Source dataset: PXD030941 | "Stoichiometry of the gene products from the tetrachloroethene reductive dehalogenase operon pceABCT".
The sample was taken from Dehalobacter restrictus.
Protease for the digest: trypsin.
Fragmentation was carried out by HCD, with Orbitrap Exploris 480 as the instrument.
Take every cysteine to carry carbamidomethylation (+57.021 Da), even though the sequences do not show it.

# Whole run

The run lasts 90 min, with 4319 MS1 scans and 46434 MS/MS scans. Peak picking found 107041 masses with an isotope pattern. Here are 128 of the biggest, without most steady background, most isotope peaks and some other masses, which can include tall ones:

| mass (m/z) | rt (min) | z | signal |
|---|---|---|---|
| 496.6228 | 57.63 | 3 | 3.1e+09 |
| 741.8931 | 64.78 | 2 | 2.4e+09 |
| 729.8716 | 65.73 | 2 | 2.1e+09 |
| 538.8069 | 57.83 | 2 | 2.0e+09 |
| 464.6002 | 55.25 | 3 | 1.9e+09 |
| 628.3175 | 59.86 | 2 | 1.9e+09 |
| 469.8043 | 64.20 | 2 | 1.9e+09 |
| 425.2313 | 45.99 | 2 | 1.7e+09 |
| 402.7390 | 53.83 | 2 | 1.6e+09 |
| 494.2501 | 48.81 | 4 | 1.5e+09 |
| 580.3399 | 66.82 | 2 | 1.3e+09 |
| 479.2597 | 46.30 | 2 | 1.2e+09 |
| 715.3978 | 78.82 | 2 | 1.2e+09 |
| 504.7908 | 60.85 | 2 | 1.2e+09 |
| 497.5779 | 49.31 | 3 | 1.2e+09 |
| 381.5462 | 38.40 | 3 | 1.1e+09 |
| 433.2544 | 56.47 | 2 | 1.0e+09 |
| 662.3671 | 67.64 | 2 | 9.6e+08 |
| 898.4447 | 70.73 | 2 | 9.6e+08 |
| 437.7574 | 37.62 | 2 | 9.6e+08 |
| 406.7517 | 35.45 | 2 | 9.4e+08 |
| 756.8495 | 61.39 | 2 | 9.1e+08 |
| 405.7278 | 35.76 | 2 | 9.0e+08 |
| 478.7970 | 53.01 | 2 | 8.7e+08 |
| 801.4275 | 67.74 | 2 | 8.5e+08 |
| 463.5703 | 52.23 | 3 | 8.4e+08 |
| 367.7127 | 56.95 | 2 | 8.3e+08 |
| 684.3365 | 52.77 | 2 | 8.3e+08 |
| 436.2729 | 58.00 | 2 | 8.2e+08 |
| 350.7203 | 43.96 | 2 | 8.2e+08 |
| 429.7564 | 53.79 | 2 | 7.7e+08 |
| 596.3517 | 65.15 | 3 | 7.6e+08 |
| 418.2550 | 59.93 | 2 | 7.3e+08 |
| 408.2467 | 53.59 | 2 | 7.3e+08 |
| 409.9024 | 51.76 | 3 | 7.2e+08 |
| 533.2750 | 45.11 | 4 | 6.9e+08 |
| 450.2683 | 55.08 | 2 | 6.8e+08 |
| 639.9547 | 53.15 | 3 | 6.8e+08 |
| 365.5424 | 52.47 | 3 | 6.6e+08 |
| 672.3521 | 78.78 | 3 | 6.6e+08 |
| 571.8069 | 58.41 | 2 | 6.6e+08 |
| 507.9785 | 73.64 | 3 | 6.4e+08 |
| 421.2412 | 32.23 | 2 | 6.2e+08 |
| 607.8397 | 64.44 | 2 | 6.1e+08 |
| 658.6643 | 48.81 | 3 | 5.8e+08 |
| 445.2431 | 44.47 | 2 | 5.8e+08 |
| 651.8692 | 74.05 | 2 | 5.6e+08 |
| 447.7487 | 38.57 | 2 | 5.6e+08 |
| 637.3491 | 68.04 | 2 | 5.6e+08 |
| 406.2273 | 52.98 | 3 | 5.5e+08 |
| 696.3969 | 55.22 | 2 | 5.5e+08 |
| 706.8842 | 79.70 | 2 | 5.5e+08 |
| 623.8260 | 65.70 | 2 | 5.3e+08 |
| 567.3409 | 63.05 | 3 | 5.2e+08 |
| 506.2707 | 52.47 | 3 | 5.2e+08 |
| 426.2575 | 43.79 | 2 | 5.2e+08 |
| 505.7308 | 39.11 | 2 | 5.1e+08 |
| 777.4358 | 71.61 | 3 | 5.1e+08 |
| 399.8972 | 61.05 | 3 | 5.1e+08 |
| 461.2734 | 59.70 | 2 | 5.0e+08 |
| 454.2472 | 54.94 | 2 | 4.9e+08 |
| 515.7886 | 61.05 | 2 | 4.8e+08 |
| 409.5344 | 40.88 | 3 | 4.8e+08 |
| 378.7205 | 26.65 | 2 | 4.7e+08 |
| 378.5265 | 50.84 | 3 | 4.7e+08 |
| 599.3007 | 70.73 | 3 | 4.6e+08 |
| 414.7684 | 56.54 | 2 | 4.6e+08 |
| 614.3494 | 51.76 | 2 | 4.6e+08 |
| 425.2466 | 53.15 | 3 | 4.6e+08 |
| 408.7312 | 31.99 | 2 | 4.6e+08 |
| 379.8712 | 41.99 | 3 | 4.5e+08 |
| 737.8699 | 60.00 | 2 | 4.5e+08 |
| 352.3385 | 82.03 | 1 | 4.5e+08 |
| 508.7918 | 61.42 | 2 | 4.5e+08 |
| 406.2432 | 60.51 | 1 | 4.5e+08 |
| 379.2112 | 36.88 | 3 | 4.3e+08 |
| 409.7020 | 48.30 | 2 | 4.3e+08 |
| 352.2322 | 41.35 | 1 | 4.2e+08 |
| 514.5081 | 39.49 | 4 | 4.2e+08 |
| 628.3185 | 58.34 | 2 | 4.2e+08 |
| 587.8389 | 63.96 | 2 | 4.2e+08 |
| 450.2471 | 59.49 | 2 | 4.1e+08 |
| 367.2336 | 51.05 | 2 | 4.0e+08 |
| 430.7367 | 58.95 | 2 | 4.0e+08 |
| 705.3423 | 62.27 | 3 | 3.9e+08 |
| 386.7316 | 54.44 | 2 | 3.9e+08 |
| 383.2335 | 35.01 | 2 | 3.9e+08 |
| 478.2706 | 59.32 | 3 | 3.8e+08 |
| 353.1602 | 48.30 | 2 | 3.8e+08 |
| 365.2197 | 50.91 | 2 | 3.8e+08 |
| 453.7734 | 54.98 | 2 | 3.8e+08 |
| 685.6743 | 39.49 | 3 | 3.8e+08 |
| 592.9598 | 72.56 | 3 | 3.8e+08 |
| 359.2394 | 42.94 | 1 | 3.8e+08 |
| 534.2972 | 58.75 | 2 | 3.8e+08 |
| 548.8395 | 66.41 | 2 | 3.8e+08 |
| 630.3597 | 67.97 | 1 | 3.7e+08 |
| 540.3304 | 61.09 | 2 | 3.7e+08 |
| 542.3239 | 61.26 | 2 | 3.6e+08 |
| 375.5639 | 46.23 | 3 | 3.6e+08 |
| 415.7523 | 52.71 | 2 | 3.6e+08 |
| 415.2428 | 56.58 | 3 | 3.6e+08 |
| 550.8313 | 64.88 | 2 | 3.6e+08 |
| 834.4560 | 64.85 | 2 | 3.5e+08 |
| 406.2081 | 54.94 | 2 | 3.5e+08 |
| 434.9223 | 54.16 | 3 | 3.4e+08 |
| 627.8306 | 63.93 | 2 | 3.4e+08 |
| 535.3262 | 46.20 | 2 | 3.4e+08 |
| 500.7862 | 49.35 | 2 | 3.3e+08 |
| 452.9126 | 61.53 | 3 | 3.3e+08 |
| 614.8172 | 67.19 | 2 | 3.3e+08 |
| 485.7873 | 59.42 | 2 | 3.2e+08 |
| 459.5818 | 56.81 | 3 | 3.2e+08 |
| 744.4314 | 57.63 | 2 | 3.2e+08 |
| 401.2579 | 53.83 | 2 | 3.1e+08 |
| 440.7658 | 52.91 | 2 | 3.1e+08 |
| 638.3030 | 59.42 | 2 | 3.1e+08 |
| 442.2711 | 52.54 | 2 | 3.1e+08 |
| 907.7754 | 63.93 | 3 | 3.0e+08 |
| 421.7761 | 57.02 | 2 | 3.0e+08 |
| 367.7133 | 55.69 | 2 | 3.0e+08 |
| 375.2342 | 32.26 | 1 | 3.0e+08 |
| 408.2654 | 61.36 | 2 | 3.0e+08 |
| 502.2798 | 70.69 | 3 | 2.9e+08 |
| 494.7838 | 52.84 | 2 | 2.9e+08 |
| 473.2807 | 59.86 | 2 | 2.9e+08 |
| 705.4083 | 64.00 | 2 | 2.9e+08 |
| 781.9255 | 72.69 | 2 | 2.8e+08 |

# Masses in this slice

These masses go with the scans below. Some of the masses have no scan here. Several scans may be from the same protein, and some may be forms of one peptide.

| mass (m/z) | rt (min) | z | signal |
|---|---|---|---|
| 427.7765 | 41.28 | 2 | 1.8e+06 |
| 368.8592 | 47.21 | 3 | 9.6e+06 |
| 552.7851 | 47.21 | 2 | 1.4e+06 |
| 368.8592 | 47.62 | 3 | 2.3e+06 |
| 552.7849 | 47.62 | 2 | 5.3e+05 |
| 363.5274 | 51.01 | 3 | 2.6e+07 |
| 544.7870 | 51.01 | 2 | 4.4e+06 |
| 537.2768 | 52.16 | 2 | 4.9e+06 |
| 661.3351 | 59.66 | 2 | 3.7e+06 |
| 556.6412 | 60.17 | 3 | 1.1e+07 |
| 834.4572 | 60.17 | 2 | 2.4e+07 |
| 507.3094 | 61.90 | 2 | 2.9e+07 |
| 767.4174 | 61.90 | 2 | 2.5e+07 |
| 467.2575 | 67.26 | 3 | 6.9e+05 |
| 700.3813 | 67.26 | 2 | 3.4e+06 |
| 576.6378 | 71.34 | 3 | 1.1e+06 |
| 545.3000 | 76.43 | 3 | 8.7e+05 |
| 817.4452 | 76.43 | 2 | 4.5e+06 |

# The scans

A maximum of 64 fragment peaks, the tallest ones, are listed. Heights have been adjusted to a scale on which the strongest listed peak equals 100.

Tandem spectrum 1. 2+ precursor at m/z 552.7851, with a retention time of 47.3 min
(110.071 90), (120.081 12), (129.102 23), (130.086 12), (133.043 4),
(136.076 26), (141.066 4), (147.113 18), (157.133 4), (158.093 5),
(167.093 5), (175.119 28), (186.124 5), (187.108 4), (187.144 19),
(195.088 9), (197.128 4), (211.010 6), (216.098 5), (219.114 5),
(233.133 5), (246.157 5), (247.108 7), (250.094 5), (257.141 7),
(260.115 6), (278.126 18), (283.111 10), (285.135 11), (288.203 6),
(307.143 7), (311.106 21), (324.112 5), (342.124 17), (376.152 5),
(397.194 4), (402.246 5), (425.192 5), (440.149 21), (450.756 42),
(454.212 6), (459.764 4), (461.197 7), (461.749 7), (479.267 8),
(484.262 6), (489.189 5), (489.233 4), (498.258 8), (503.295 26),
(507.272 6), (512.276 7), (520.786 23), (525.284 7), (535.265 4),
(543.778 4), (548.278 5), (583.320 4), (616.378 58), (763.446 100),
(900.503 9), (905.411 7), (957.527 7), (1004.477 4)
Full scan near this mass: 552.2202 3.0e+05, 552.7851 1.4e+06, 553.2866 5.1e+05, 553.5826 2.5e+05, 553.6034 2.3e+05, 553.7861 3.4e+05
Leading candidate: M[Oxidation]GHFLTNIR
Confidence: near certain
Lower-ranked matches: none found
Peak identities: 110.071 [imm H] | 120.081 [imm F] | 141.066 [b2-CH4SO] | 158.093 [y1-NH3] | 167.093 [GH-CO internal] | 175.119 [y1] | 195.088 [GH internal] | 216.098 [TN internal] | 257.141 [HF-CO internal] | 278.126 [b3-CH4SO] | 285.135 [HF internal] | 288.203 [y2] | 324.112 [b3-H2O] | 342.124 [b3] | 402.246 [y3] | 425.192 [b4-CH4SO] | 450.756 [y7 2+] | 461.197 [a4] | 479.267 [y8 2+] | 489.189 [b4] | 503.295 [y4] | 520.786 [p-CH4SO 2+] | 543.778 [p-H2O 2+] | 616.378 [y5] | 763.446 [y6] | 900.503 [y7] | 957.527 [y8]

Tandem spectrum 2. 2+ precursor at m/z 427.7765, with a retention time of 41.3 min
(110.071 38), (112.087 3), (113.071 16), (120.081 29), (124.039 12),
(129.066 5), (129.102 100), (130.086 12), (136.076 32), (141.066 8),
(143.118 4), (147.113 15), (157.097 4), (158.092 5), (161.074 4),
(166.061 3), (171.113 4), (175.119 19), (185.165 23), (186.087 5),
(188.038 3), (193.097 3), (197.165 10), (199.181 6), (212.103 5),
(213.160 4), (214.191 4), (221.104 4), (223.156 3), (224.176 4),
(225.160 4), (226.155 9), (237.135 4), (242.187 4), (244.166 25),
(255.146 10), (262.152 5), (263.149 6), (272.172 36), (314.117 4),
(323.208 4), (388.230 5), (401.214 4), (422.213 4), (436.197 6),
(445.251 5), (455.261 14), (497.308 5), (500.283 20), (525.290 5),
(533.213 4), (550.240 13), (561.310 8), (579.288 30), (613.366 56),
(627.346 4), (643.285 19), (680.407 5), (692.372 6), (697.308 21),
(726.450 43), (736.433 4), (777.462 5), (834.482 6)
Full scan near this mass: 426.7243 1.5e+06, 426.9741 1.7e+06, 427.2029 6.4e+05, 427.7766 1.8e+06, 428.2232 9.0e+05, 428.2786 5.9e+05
Leading candidate: KLIVEPR
Confidence: near certain
Lower-ranked matches: none found
Peak identities: 112.087 [imm R-NH3] | 158.092 [y1-NH3] | 175.119 [y1] | 214.191 [a2] | 224.176 [b2-H2O] | 225.160 [b2-NH3] | 242.187 [b2] | 255.146 [y2-NH3] | 272.172 [y2] | 401.214 [y3] | 500.283 [y4] | 613.366 [y5] | 726.450 [y6]

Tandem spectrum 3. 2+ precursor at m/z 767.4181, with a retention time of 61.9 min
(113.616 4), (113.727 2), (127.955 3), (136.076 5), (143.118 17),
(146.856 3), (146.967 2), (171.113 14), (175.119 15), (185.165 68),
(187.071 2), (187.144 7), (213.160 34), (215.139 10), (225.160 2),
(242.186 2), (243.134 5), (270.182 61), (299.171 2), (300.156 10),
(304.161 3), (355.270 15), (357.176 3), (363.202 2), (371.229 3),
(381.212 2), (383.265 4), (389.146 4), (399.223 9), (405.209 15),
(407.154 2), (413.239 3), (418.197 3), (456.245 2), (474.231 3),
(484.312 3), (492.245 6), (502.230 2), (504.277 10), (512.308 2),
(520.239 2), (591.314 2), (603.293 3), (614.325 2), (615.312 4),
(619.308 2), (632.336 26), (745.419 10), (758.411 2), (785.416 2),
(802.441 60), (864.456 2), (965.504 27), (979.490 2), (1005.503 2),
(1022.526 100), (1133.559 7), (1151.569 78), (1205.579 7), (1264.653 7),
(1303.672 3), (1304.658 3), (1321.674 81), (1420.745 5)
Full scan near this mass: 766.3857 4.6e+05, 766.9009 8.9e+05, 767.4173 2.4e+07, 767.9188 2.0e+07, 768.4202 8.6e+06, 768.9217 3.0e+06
Leading candidate: IVGLEGYGIQVTER
Confidence: near certain
Lower-ranked matches: none found
Peak identities: 136.076 [imm Y] | 143.118 [GL-CO internal] | 171.113 [GL internal] | 175.119 [y1] | 185.165 [a2] | 187.071 [EG internal] | 213.160 [b2] | 215.139 [LE-CO internal] | 242.186 [a3] | 243.134 [LE internal] | 270.182 [b3] | 299.171 [GIQ internal] | 300.156 [GLE internal] | 304.161 [y2] | 355.270 [a4] | 357.176 [GLEG internal] | 383.265 [b4] | 399.223 [VGLE internal] | 405.209 [y3] | 407.154 [EGYG internal] | 484.312 [a5] | 504.277 [y4] | 512.308 [b5] | 614.325 [y5-H2O] | 615.312 [y5-NH3] | 632.336 [y5] | 745.419 [y6] | 758.411 [p-H2O 2+] | 785.416 [y7-NH3] | 802.441 [y7] | 965.504 [y8] | 1005.503 [y9-NH3] | 1022.526 [y9] | 1133.559 [y10-H2O] | 1151.569 [y10] | 1264.653 [y11] | 1303.672 [y12-H2O] | 1304.658 [y12-NH3] | 1321.674 [y12] | 1420.745 [y13]

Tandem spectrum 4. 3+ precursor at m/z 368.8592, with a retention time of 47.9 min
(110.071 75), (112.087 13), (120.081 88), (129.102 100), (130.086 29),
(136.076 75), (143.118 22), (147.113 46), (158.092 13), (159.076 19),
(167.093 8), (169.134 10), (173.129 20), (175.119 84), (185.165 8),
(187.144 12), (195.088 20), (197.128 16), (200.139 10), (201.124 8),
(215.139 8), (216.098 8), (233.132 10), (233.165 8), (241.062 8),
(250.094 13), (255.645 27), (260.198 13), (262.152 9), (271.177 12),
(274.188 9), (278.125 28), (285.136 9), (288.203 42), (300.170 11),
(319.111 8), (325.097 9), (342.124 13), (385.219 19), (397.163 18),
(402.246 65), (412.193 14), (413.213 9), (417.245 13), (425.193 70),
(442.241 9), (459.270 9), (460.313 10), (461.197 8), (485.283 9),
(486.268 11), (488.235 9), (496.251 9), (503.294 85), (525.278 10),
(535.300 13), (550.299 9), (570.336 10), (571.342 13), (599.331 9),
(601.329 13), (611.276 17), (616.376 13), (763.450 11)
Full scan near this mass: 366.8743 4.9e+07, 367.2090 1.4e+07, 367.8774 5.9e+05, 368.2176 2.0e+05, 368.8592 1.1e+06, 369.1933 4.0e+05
The same neutral mass as scan 1, in a different charge state. Shared peaks include that scan's b3, y1, y2, y3, y4, y5 and y6.
Leading candidate: M[Oxidation]GHFLTNIR
Confidence: near certain
Lower-ranked matches: none found
Peak identities: 110.071 [imm H] | 112.087 [imm R-NH3] | 120.081 [imm F] | 158.092 [y1-NH3] | 175.119 [y1] | 271.177 [y2-NH3] | 278.125 [b3-CH4SO] | 288.203 [y2] | 342.124 [b3] | 385.219 [y3-NH3] | 402.246 [y3] | 425.193 [b4-CH4SO] | 442.241 [y7-NH3 2+] | 485.283 [y4-H2O] | 486.268 [y4-NH3] | 503.294 [y4] | 616.376 [y5] | 763.450 [y6]

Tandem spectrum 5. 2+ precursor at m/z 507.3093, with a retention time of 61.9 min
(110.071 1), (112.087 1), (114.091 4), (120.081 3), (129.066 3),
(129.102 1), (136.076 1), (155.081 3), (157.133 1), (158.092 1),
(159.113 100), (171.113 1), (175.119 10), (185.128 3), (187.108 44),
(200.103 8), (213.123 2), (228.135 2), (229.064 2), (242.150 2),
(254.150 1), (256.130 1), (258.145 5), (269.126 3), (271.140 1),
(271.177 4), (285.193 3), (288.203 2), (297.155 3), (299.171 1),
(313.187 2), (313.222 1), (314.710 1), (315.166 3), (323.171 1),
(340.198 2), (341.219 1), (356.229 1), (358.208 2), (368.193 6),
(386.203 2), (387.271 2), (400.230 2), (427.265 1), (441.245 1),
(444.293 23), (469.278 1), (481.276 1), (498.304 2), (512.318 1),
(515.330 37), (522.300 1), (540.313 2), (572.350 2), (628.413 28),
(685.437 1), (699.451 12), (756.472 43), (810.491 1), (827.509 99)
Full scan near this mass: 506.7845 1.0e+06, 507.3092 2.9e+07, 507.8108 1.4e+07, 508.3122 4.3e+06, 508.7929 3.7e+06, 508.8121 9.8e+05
Leading candidate: SVAGALAGVLR
Confidence: near certain
Lower-ranked matches: none found
Peak identities: 112.087 [imm R-NH3] | 129.066 [AG internal] | 157.133 [AL-CO internal] | 158.092 [y1-NH3] | 159.113 [a2] | 171.113 [VA internal] | 175.119 [y1] | 185.128 [AL internal] | 187.108 [b2] | 200.103 [AGA internal] | 228.135 [VAG internal] | 242.150 [GAL internal] | 258.145 [b3] | 271.177 [y2-NH3] | 288.203 [y2] | 297.155 [b4-H2O] | 299.171 [VAGA internal] | 313.187 [AGAL internal] | 314.710 [y6 2+] | 315.166 [b4] | 341.219 [LAGV internal] | 358.208 [a5] | 368.193 [b5-H2O] | 386.203 [b5] | 387.271 [y3] | 427.265 [y4-NH3] | 444.293 [y4] | 481.276 [b6-H2O] | 498.304 [p-H2O 2+] | 515.330 [y5] | 628.413 [y6] | 699.451 [y7] | 756.472 [y8] | 827.509 [y9]

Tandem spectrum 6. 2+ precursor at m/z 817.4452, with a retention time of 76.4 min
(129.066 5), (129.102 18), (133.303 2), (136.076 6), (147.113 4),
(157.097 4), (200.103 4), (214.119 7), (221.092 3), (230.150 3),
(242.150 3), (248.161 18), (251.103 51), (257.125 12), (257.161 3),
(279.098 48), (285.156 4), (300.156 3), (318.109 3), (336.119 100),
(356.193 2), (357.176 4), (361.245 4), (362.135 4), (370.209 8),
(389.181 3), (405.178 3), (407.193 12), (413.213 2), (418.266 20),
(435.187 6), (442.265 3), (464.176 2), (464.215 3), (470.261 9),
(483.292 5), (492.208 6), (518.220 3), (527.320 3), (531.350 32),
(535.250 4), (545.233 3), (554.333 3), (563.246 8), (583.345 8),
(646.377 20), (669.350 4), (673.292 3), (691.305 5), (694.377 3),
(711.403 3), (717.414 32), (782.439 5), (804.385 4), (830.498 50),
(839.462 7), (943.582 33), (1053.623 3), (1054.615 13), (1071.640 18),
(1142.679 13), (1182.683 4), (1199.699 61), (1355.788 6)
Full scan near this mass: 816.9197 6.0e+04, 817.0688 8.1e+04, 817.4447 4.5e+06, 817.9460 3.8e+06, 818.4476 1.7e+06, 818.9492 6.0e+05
Leading candidate: DYGVGAQILADLGITK
Confidence: near certain
Lower-ranked matches: none found
Peak identities: 129.066 [GA internal] | 129.102 [y1-H2O] | 136.076 [imm Y] | 147.113 [y1] | 157.097 [GV internal] | 200.103 [AQ internal] | 214.119 [GVG internal] | 221.092 [YG internal] | 230.150 [y2-H2O] | 242.150 [QI internal] | 248.161 [y2] | 251.103 [a2] | 257.125 [GAQ internal] | 279.098 [b2] | 285.156 [GVGA internal] | 300.156 [LAD internal] | 318.109 [b3-H2O] | 336.119 [b3] | 356.193 [VGAQ internal] | 357.176 [ADLG internal] | 361.245 [y3] | 370.209 [GAQI internal] | 407.193 [a4] | 418.266 [y4] | 435.187 [b4] | 464.215 [a5] | 492.208 [b5] | 527.320 [y10-H2O 2+] | 531.350 [y5] | 535.250 [a6] | 545.233 [b6-H2O] | 563.246 [b6] | 646.377 [y6] | 673.292 [b7-H2O] | 691.305 [b7] | 717.414 [y7] | 804.385 [b8] | 830.498 [y8] | 943.582 [y9] | 1053.623 [y10-H2O] | 1054.615 [y10-NH3] | 1071.640 [y10] | 1142.679 [y11] | 1182.683 [y12-NH3] | 1199.699 [y12] | 1355.788 [y14]

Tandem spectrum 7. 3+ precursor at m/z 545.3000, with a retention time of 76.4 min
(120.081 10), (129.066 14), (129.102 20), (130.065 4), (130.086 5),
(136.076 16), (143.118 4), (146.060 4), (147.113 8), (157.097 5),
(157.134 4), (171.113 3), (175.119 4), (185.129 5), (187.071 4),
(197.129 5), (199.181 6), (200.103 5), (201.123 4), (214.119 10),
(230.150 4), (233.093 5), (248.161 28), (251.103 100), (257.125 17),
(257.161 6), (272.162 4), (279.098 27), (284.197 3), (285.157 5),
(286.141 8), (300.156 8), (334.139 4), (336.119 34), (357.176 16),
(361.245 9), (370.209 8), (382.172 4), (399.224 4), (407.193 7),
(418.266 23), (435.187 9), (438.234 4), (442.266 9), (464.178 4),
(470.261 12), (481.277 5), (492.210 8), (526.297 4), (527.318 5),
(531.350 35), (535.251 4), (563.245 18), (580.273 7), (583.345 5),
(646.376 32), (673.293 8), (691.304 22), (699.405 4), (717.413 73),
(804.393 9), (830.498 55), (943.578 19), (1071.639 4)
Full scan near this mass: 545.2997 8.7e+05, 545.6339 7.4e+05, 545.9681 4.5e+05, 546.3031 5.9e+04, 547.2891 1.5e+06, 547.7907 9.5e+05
The same neutral mass as scan 6, in a different charge state and at about the same time. The peaks in common include scan 6's y3, y4, y5, y6, y7, y8, y9 and y10.
Leading candidate: DYGVGAQILADLGITK
Confidence: near certain
Lower-ranked matches: none found
Peak identities: 129.066 [GA internal] | 129.102 [y1-H2O] | 130.086 [y1-NH3] | 136.076 [imm Y] | 143.118 [LG-CO internal] | 147.113 [y1] | 157.097 [GV internal] | 157.134 [LA-CO internal] | 171.113 [LG internal] | 185.129 [LA internal] | 187.071 [AD internal] | 200.103 [AQ internal] | 201.123 [y4-NH3 2+] | 214.119 [GVG internal] | 230.150 [y2-H2O] | 248.161 [y2] | 251.103 [a2] | 257.125 [GAQ internal] | 272.162 [GIT internal] | 279.098 [b2] | 284.197 [LGI internal] | 285.157 [GVGA internal] | 286.141 [DLG internal] | 300.156 [LAD internal] | 336.119 [b3] | 357.176 [ADLG internal] | 361.245 [y3] | 370.209 [GAQI internal] | 399.224 [DLGI internal] | 407.193 [a4] | 418.266 [y4] | 435.187 [b4] | 492.210 [b5] | 527.318 [y10-H2O 2+] | 531.350 [y5] | 535.251 [a6] | 563.245 [b6] | 646.376 [y6] | 673.293 [b7-H2O] | 691.304 [b7] | 699.405 [y7-H2O] | 717.413 [y7] | 804.393 [b8] | 830.498 [y8] | 943.578 [y9] | 1071.639 [y10]

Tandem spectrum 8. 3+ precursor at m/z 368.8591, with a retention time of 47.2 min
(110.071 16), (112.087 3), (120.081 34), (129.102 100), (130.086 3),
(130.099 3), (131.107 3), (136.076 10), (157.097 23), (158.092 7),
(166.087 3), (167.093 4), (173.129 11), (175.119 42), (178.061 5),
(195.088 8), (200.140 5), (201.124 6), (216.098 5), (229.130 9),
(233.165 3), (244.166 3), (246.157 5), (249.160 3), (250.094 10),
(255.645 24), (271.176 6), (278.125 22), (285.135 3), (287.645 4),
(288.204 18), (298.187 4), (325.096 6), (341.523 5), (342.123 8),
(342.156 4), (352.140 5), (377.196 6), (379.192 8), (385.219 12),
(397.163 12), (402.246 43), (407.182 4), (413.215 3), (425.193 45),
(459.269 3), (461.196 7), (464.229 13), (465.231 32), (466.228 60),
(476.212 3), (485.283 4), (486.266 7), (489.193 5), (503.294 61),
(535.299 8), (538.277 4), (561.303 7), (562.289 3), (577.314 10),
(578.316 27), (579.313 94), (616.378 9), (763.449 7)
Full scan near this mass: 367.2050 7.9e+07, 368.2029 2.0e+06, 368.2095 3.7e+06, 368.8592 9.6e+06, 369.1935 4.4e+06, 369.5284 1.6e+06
Same neutral mass as scan 1, in a different charge state and at about the same time. Shared peaks include scan 1's b3, b4, y1, y2, y3, y4, y5 and y6.
Leading candidate: M[Oxidation]GHFLTNIR
Confidence: near certain
Lower-ranked matches: none found
Peak identities: 110.071 [imm H] | 112.087 [imm R-NH3] | 120.081 [imm F] | 158.092 [y1-NH3] | 175.119 [y1] | 271.176 [y2-NH3] | 278.125 [b3-CH4SO] | 288.204 [y2] | 342.123 [b3] | 342.156 [GHF internal] | 385.219 [y3-NH3] | 402.246 [y3] | 425.193 [b4-CH4SO] | 461.196 [a4] | 485.283 [y4-H2O] | 486.266 [y4-NH3] | 489.193 [b4] | 503.294 [y4] | 538.277 [b5-CH4SO] | 616.378 [y5] | 763.449 [y6]

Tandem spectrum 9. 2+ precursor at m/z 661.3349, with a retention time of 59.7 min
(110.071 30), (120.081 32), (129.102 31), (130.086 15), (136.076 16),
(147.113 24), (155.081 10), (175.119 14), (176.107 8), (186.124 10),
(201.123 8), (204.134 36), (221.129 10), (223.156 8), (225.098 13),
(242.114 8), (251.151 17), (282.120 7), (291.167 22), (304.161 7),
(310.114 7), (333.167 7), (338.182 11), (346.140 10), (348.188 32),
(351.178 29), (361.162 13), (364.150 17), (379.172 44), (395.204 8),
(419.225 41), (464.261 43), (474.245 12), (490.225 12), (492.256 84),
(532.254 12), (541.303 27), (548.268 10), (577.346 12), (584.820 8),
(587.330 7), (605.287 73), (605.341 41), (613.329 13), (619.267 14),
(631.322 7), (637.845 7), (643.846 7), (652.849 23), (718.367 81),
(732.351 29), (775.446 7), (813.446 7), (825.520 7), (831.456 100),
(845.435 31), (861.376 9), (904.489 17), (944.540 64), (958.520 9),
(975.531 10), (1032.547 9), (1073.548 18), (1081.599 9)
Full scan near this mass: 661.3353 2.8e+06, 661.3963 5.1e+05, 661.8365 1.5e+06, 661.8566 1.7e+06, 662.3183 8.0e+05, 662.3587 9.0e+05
Leading candidate: FTDILIEGEER
Confidence: very likely
Lower-ranked matches: none found
Peak identities: 120.081 [imm F] | 175.119 [y1] | 221.129 [a2] | 304.161 [y2] | 346.140 [b3-H2O] | 364.150 [b3] | 490.225 [y4] | 619.267 [y5] | 732.351 [y6] | 845.435 [y7] | 958.520 [y8] | 1073.548 [y9]

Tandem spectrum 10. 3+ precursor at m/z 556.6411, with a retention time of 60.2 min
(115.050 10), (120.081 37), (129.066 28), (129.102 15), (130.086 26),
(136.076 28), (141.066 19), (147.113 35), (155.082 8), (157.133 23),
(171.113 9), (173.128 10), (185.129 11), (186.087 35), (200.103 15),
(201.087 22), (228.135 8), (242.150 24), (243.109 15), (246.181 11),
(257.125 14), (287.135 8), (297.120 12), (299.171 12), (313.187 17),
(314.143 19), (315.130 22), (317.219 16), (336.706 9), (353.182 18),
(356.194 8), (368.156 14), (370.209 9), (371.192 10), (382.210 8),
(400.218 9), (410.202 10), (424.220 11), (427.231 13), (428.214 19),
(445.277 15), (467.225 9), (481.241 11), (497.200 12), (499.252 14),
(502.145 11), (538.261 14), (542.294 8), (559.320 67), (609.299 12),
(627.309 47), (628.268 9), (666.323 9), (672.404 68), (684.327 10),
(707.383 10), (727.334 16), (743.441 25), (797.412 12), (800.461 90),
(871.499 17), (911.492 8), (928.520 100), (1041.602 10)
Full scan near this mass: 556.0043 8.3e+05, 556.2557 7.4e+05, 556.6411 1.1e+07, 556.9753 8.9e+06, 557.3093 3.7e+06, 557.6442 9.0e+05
Leading candidate: GGAELQAIGAGALNQAVK
Confidence: near certain
Lower-ranked matches: none found
Peak identities: 115.050 [b2] | 129.066 [GA internal] | 129.102 [y1-H2O] | 130.086 [y1-NH3] | 147.113 [y1] | 157.133 [AI-CO internal] | 171.113 [IG internal] | 185.129 [AI internal] | 186.087 [b3] | 200.103 [QA internal] | 201.087 [AE internal] | 228.135 [LN internal] | 242.150 [LQ internal] | 243.109 [NQ internal] | 246.181 [y2] | 257.125 [GAGA internal] | 287.135 [a4] | 297.120 [b4-H2O] | 299.171 [ALN internal] | 313.187 [LQA internal] | 314.143 [NQA internal] | 315.130 [b4] | 317.219 [y3] | 336.706 [y6 2+] | 353.182 [ELQ-H2O internal] | 356.194 [LNQ internal] | 370.209 [QAIG internal] | 371.192 [ELQ internal] | 400.218 [a5] | 410.202 [b5-H2O] | 427.231 [ALNQ internal] | 428.214 [b5] | 445.277 [y4] | 538.261 [b6-H2O] | 542.294 [y5-NH3] | 559.320 [y5] | 609.299 [b7-H2O] | 627.309 [b7] | 672.404 [y6] | 743.441 [y7] | 797.412 [b9] | 800.461 [y8] | 871.499 [y9] | 911.492 [y10-NH3] | 928.520 [y10] | 1041.602 [y11]

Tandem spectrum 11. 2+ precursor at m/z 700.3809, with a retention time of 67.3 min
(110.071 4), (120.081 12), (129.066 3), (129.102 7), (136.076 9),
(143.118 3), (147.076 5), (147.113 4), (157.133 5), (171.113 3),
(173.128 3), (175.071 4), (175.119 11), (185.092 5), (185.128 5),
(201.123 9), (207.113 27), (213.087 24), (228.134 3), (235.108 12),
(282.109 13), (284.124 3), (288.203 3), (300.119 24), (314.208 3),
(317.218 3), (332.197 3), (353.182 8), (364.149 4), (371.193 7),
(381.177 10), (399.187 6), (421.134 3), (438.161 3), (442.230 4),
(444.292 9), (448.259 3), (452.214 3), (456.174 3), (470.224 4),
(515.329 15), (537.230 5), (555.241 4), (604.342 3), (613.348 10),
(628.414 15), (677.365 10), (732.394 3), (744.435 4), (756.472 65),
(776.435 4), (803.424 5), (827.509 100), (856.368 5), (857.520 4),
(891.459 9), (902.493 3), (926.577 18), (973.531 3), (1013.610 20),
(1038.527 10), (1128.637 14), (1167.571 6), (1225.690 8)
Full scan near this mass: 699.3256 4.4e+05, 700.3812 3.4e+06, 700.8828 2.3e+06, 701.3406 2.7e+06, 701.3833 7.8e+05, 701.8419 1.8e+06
Relative to scan 5, this peptide measures about 386.14 Da heavier. Shared peaks include that scan's y1, y2, y4, y5, y6, y8 and y9.
Leading candidate: SSPN[Deamidated]SVAGALAGVLR
Confidence: near certain
Lower-ranked matches: none found
Peak identities: 129.066 [AG internal] | 143.118 [VA-CO internal] | 147.076 [a2] | 157.133 [AL-CO internal] | 171.113 [VA internal] | 175.071 [b2] | 175.119 [y1] | 185.092 [SP internal] | 185.128 [AL internal] | 213.087 [PN[Deamidated] internal] | 228.134 [VAG internal] | 282.109 [SPN[Deamidated]-H2O internal] | 288.203 [y2] | 300.119 [SPN[Deamidated] internal] | 399.187 [PN[Deamidated]SV internal] | 444.292 [y4] | 456.174 [b5-H2O] | 470.224 [PN[Deamidated]SVA internal] | 515.329 [y5] | 555.241 [b6-H2O] | 604.342 [y13-H2O 2+] | 613.348 [y13 2+] | 628.414 [y6] | 756.472 [y8] | 827.509 [y9] | 926.577 [y10] | 1013.610 [y11] | 1128.637 [y12] | 1225.690 [y13]

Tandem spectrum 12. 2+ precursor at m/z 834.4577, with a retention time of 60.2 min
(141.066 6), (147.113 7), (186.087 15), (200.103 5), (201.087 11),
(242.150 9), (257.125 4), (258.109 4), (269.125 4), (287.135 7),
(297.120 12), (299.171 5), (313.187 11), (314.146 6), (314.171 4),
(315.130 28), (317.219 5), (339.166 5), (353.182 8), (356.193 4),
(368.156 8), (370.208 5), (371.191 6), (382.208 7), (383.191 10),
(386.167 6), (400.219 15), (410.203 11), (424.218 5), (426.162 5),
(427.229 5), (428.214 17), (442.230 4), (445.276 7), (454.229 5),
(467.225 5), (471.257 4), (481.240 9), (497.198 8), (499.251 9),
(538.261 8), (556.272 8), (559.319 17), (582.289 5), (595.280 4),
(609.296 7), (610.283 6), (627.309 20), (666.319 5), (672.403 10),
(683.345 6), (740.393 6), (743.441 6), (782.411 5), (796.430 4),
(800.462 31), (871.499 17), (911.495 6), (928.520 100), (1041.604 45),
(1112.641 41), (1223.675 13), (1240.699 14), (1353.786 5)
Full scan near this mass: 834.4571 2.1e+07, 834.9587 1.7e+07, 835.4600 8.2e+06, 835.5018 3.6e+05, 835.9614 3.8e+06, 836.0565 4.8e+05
Same neutral mass as scan 10, at another charge and at about the same time. Recurring here: scan 10's y4, y5, y6, y7, y8, y9, y10 and y11.
Leading candidate: GGAELQAIGAGALNQAVK
Confidence: near certain
Lower-ranked matches: none found
Peak identities: 147.113 [y1] | 186.087 [b3] | 200.103 [QA internal] | 201.087 [AE internal] | 242.150 [LQ internal] | 257.125 [GAGA internal] | 258.109 [GAE internal] | 287.135 [a4] | 297.120 [b4-H2O] | 299.171 [ALN internal] | 313.187 [LQA internal] | 314.146 [NQA internal] | 314.171 [AEL internal] | 315.130 [b4] | 317.219 [y3] | 353.182 [ELQ-H2O internal] | 356.193 [LNQ internal] | 370.208 [QAIG internal] | 371.191 [ELQ internal] | 400.219 [a5] | 410.203 [b5-H2O] | 427.229 [ALNQ internal] | 428.214 [b5] | 442.230 [AELQ internal] | 445.276 [y4] | 538.261 [b6-H2O] | 556.272 [b6] | 559.319 [y5] | 609.296 [b7-H2O] | 610.283 [b7-NH3] | 627.309 [b7] | 672.403 [y6] | 740.393 [b8] | 743.441 [y7] | 800.462 [y8] | 871.499 [y9] | 911.495 [y10-NH3] | 928.520 [y10] | 1041.604 [y11] | 1112.641 [y12] | 1223.675 [y13-NH3] | 1240.699 [y13] | 1353.786 [y14]

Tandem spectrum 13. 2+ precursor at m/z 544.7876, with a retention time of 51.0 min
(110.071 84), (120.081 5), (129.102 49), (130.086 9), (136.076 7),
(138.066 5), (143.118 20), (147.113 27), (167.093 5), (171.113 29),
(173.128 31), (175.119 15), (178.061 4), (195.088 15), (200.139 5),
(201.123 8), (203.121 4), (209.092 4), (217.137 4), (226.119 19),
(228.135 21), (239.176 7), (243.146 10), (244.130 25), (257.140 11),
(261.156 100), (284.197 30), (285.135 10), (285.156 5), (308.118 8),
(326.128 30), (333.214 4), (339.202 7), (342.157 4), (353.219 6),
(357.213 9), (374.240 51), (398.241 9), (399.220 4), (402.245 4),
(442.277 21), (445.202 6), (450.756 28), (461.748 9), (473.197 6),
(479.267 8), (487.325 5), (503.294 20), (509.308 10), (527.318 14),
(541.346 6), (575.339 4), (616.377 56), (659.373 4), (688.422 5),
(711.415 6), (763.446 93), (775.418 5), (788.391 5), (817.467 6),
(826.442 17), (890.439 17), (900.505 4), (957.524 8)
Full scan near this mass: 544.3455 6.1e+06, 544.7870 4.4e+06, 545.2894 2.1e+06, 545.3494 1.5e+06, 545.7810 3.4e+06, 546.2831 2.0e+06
Against scan 8, the neutral mass is about 15.99 Da lighter. Shared peaks include scan 8's y1, y3, y4, y5 and y6. Shifted by that mass: that scan's b3 to 326.128, b4 to 473.197.
Leading candidate: MGHFLTNIR
Confidence: near certain
Lower-ranked matches: none found
Peak identities: 110.071 [imm H] | 120.081 [imm F] | 175.119 [y1] | 243.146 [y4-H2O 2+] | 308.118 [b3-H2O] | 326.128 [b3] | 342.157 [GHF internal] | 402.245 [y3] | 445.202 [a4] | 450.756 [y7 2+] | 473.197 [b4] | 479.267 [y8 2+] | 503.294 [y4] | 616.377 [y5] | 763.446 [y6] | 900.505 [y7] | 957.524 [y8]
Probably mixed in: SIDSM[Oxidation]VPIGR, 2+, precursor 545.78. Ions: 201.123 [b2] | 442.277 [y4] | 541.346 [y5] | 775.418 [y7] | 890.439 [y8]

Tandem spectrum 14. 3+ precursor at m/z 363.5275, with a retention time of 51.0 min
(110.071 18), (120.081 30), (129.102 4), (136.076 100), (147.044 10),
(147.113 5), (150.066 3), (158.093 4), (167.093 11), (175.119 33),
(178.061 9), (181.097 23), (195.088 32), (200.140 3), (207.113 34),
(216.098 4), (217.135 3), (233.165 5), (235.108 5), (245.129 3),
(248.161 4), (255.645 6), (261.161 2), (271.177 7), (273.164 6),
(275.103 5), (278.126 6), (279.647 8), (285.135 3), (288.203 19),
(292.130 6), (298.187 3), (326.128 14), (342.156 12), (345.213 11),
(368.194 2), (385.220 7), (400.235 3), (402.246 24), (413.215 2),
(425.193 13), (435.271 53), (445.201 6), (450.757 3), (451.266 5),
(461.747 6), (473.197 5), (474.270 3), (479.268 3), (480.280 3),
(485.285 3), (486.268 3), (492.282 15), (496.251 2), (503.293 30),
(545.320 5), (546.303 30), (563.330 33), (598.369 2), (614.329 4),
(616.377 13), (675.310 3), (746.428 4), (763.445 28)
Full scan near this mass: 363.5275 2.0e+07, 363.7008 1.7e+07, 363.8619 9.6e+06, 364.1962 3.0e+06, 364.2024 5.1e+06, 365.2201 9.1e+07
The same neutral mass as scan 13, in a different charge state and at about the same time. Recurring here: scan 13's b4, y1, y3, y4, y5, y6, y7 2+ and y8 2+.
Leading candidate: MGHFLTNIR
Confidence: near certain
Lower-ranked matches: none found
Peak identities: 110.071 [imm H] | 120.081 [imm F] | 158.093 [y1-NH3] | 175.119 [y1] | 271.177 [y2-NH3] | 288.203 [y2] | 326.128 [b3] | 342.156 [GHF internal] | 385.220 [y3-NH3] | 402.246 [y3] | 445.201 [a4] | 450.757 [y7 2+] | 473.197 [b4] | 479.268 [y8 2+] | 485.285 [y4-H2O] | 486.268 [y4-NH3] | 503.293 [y4] | 598.369 [y5-H2O] | 616.377 [y5] | 763.445 [y6]

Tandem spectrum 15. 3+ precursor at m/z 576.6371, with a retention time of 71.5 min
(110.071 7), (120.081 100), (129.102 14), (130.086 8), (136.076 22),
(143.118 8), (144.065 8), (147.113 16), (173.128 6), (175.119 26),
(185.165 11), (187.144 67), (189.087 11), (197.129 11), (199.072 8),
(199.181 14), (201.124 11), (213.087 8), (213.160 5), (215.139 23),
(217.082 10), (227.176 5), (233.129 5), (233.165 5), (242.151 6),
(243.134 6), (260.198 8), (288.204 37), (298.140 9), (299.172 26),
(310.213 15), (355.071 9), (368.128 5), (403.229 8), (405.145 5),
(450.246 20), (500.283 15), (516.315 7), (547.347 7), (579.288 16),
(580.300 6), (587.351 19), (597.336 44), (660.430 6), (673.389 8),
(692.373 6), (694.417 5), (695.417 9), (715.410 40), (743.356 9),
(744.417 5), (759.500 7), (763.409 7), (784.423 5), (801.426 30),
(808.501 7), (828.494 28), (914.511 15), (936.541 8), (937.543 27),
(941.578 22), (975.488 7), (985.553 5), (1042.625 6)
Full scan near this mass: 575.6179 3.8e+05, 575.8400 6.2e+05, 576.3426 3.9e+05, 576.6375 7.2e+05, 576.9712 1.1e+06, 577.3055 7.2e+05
Leading candidate: DTVEANLALGFPPDLR
Confidence: near certain
Lower-ranked matches: none found
Peak identities: 120.081 [imm F] | 175.119 [y1] | 189.087 [a2] | 199.072 [b2-H2O] | 217.082 [b2] | 242.151 [ALG internal] | 288.204 [y2] | 298.140 [b3-H2O] | 299.172 [y5 2+] | 403.229 [y3] | 500.283 [y4] | 597.336 [y5] | 743.356 [b7] | 801.426 [y7] | 914.511 [y8] | 985.553 [y9]

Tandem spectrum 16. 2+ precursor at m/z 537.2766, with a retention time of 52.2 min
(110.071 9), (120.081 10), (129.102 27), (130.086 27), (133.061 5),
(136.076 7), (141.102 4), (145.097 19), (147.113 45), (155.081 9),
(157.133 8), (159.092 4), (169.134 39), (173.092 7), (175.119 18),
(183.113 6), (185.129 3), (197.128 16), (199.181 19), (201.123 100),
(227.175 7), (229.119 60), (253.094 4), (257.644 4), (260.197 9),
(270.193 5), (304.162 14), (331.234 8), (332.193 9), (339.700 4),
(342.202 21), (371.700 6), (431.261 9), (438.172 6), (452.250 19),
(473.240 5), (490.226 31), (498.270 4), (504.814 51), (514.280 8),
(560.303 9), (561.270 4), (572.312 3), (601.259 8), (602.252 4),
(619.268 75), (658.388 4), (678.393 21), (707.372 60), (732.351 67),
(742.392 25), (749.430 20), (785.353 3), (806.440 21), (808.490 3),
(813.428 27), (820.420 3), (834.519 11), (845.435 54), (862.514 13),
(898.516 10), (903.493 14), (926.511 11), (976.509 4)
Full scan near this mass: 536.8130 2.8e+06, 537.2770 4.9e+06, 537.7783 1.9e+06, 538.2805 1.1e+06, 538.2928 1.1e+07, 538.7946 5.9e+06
Compared with scan 9, this peptide measures about 248.12 Da lighter. The peaks in common include scan 9's y1, y2, y4, y5, y6 and y7.
Leading candidate: DILIEGEER
Confidence: near certain
Lower-ranked matches: none found
Peak identities: 175.119 [y1] | 201.123 [a2] | 229.119 [b2] | 304.162 [y2] | 342.202 [b3] | 490.226 [y4] | 601.259 [y5-H2O] | 619.268 [y5] | 732.351 [y6] | 845.435 [y7]

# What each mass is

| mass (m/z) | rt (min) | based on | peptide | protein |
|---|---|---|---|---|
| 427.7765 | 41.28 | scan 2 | KLIVEPR | Stage V sporulation protein S (A0A857DJC7) |
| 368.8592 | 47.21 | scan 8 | M[Oxidation]GHFLTNIR | ribBA |
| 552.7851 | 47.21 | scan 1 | M[Oxidation]GHFLTNIR | ribBA |
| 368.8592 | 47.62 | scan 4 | M[Oxidation]GHFLTNIR | ribBA |
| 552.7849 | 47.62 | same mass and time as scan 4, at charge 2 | M[Oxidation]GHFLTNIR | ribBA |
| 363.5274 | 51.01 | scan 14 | MGHFLTNIR | ribBA |
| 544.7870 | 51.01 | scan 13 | MGHFLTNIR | ribBA |
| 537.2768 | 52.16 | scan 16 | DILIEGEER | Stage V sporulation protein S (A0A857DJC7) |
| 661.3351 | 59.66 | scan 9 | FTDILIEGEER | Stage V sporulation protein S (A0A857DJC7) |
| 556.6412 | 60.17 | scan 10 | GGAELQAIGAGALNQAVK | Stage V sporulation protein S (A0A857DJC7) |
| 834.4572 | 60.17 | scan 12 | GGAELQAIGAGALNQAVK | Stage V sporulation protein S (A0A857DJC7) |
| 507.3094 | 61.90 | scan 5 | SVAGALAGVLR | Stage V sporulation protein S (A0A857DJC7) |
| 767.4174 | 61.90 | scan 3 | IVGLEGYGIQVTER | ribBA |
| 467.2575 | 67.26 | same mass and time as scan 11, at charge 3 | SSPN[Deamidated]SVAGALAGVLR | Stage V sporulation protein S (A0A857DJC7) |
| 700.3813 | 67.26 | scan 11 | SSPN[Deamidated]SVAGALAGVLR | Stage V sporulation protein S (A0A857DJC7) |
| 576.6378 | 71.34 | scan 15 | DTVEANLALGFPPDLR | ribBA |
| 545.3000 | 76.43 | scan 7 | DYGVGAQILADLGITK | ribBA |
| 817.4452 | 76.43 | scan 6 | DYGVGAQILADLGITK | ribBA |

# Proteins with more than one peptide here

- Scans 1, 3, 4, 6, 7, 8, 13, 14 and 15: 4 peptides of Riboflavin biosynthesis protein RibBA (ribBA, A0A857DHS9). These scans cover residues 320-351, 362-375 and 397-405 of its 405 residues.
- Scans 2, 5, 9, 10, 11, 12 and 16: 6 peptides of Stage V sporulation protein S (GQ588_06315, A0A857DJC7). These scans cover residues 10-24, 27-44, 66-76 and 80-86 of its 86 residues.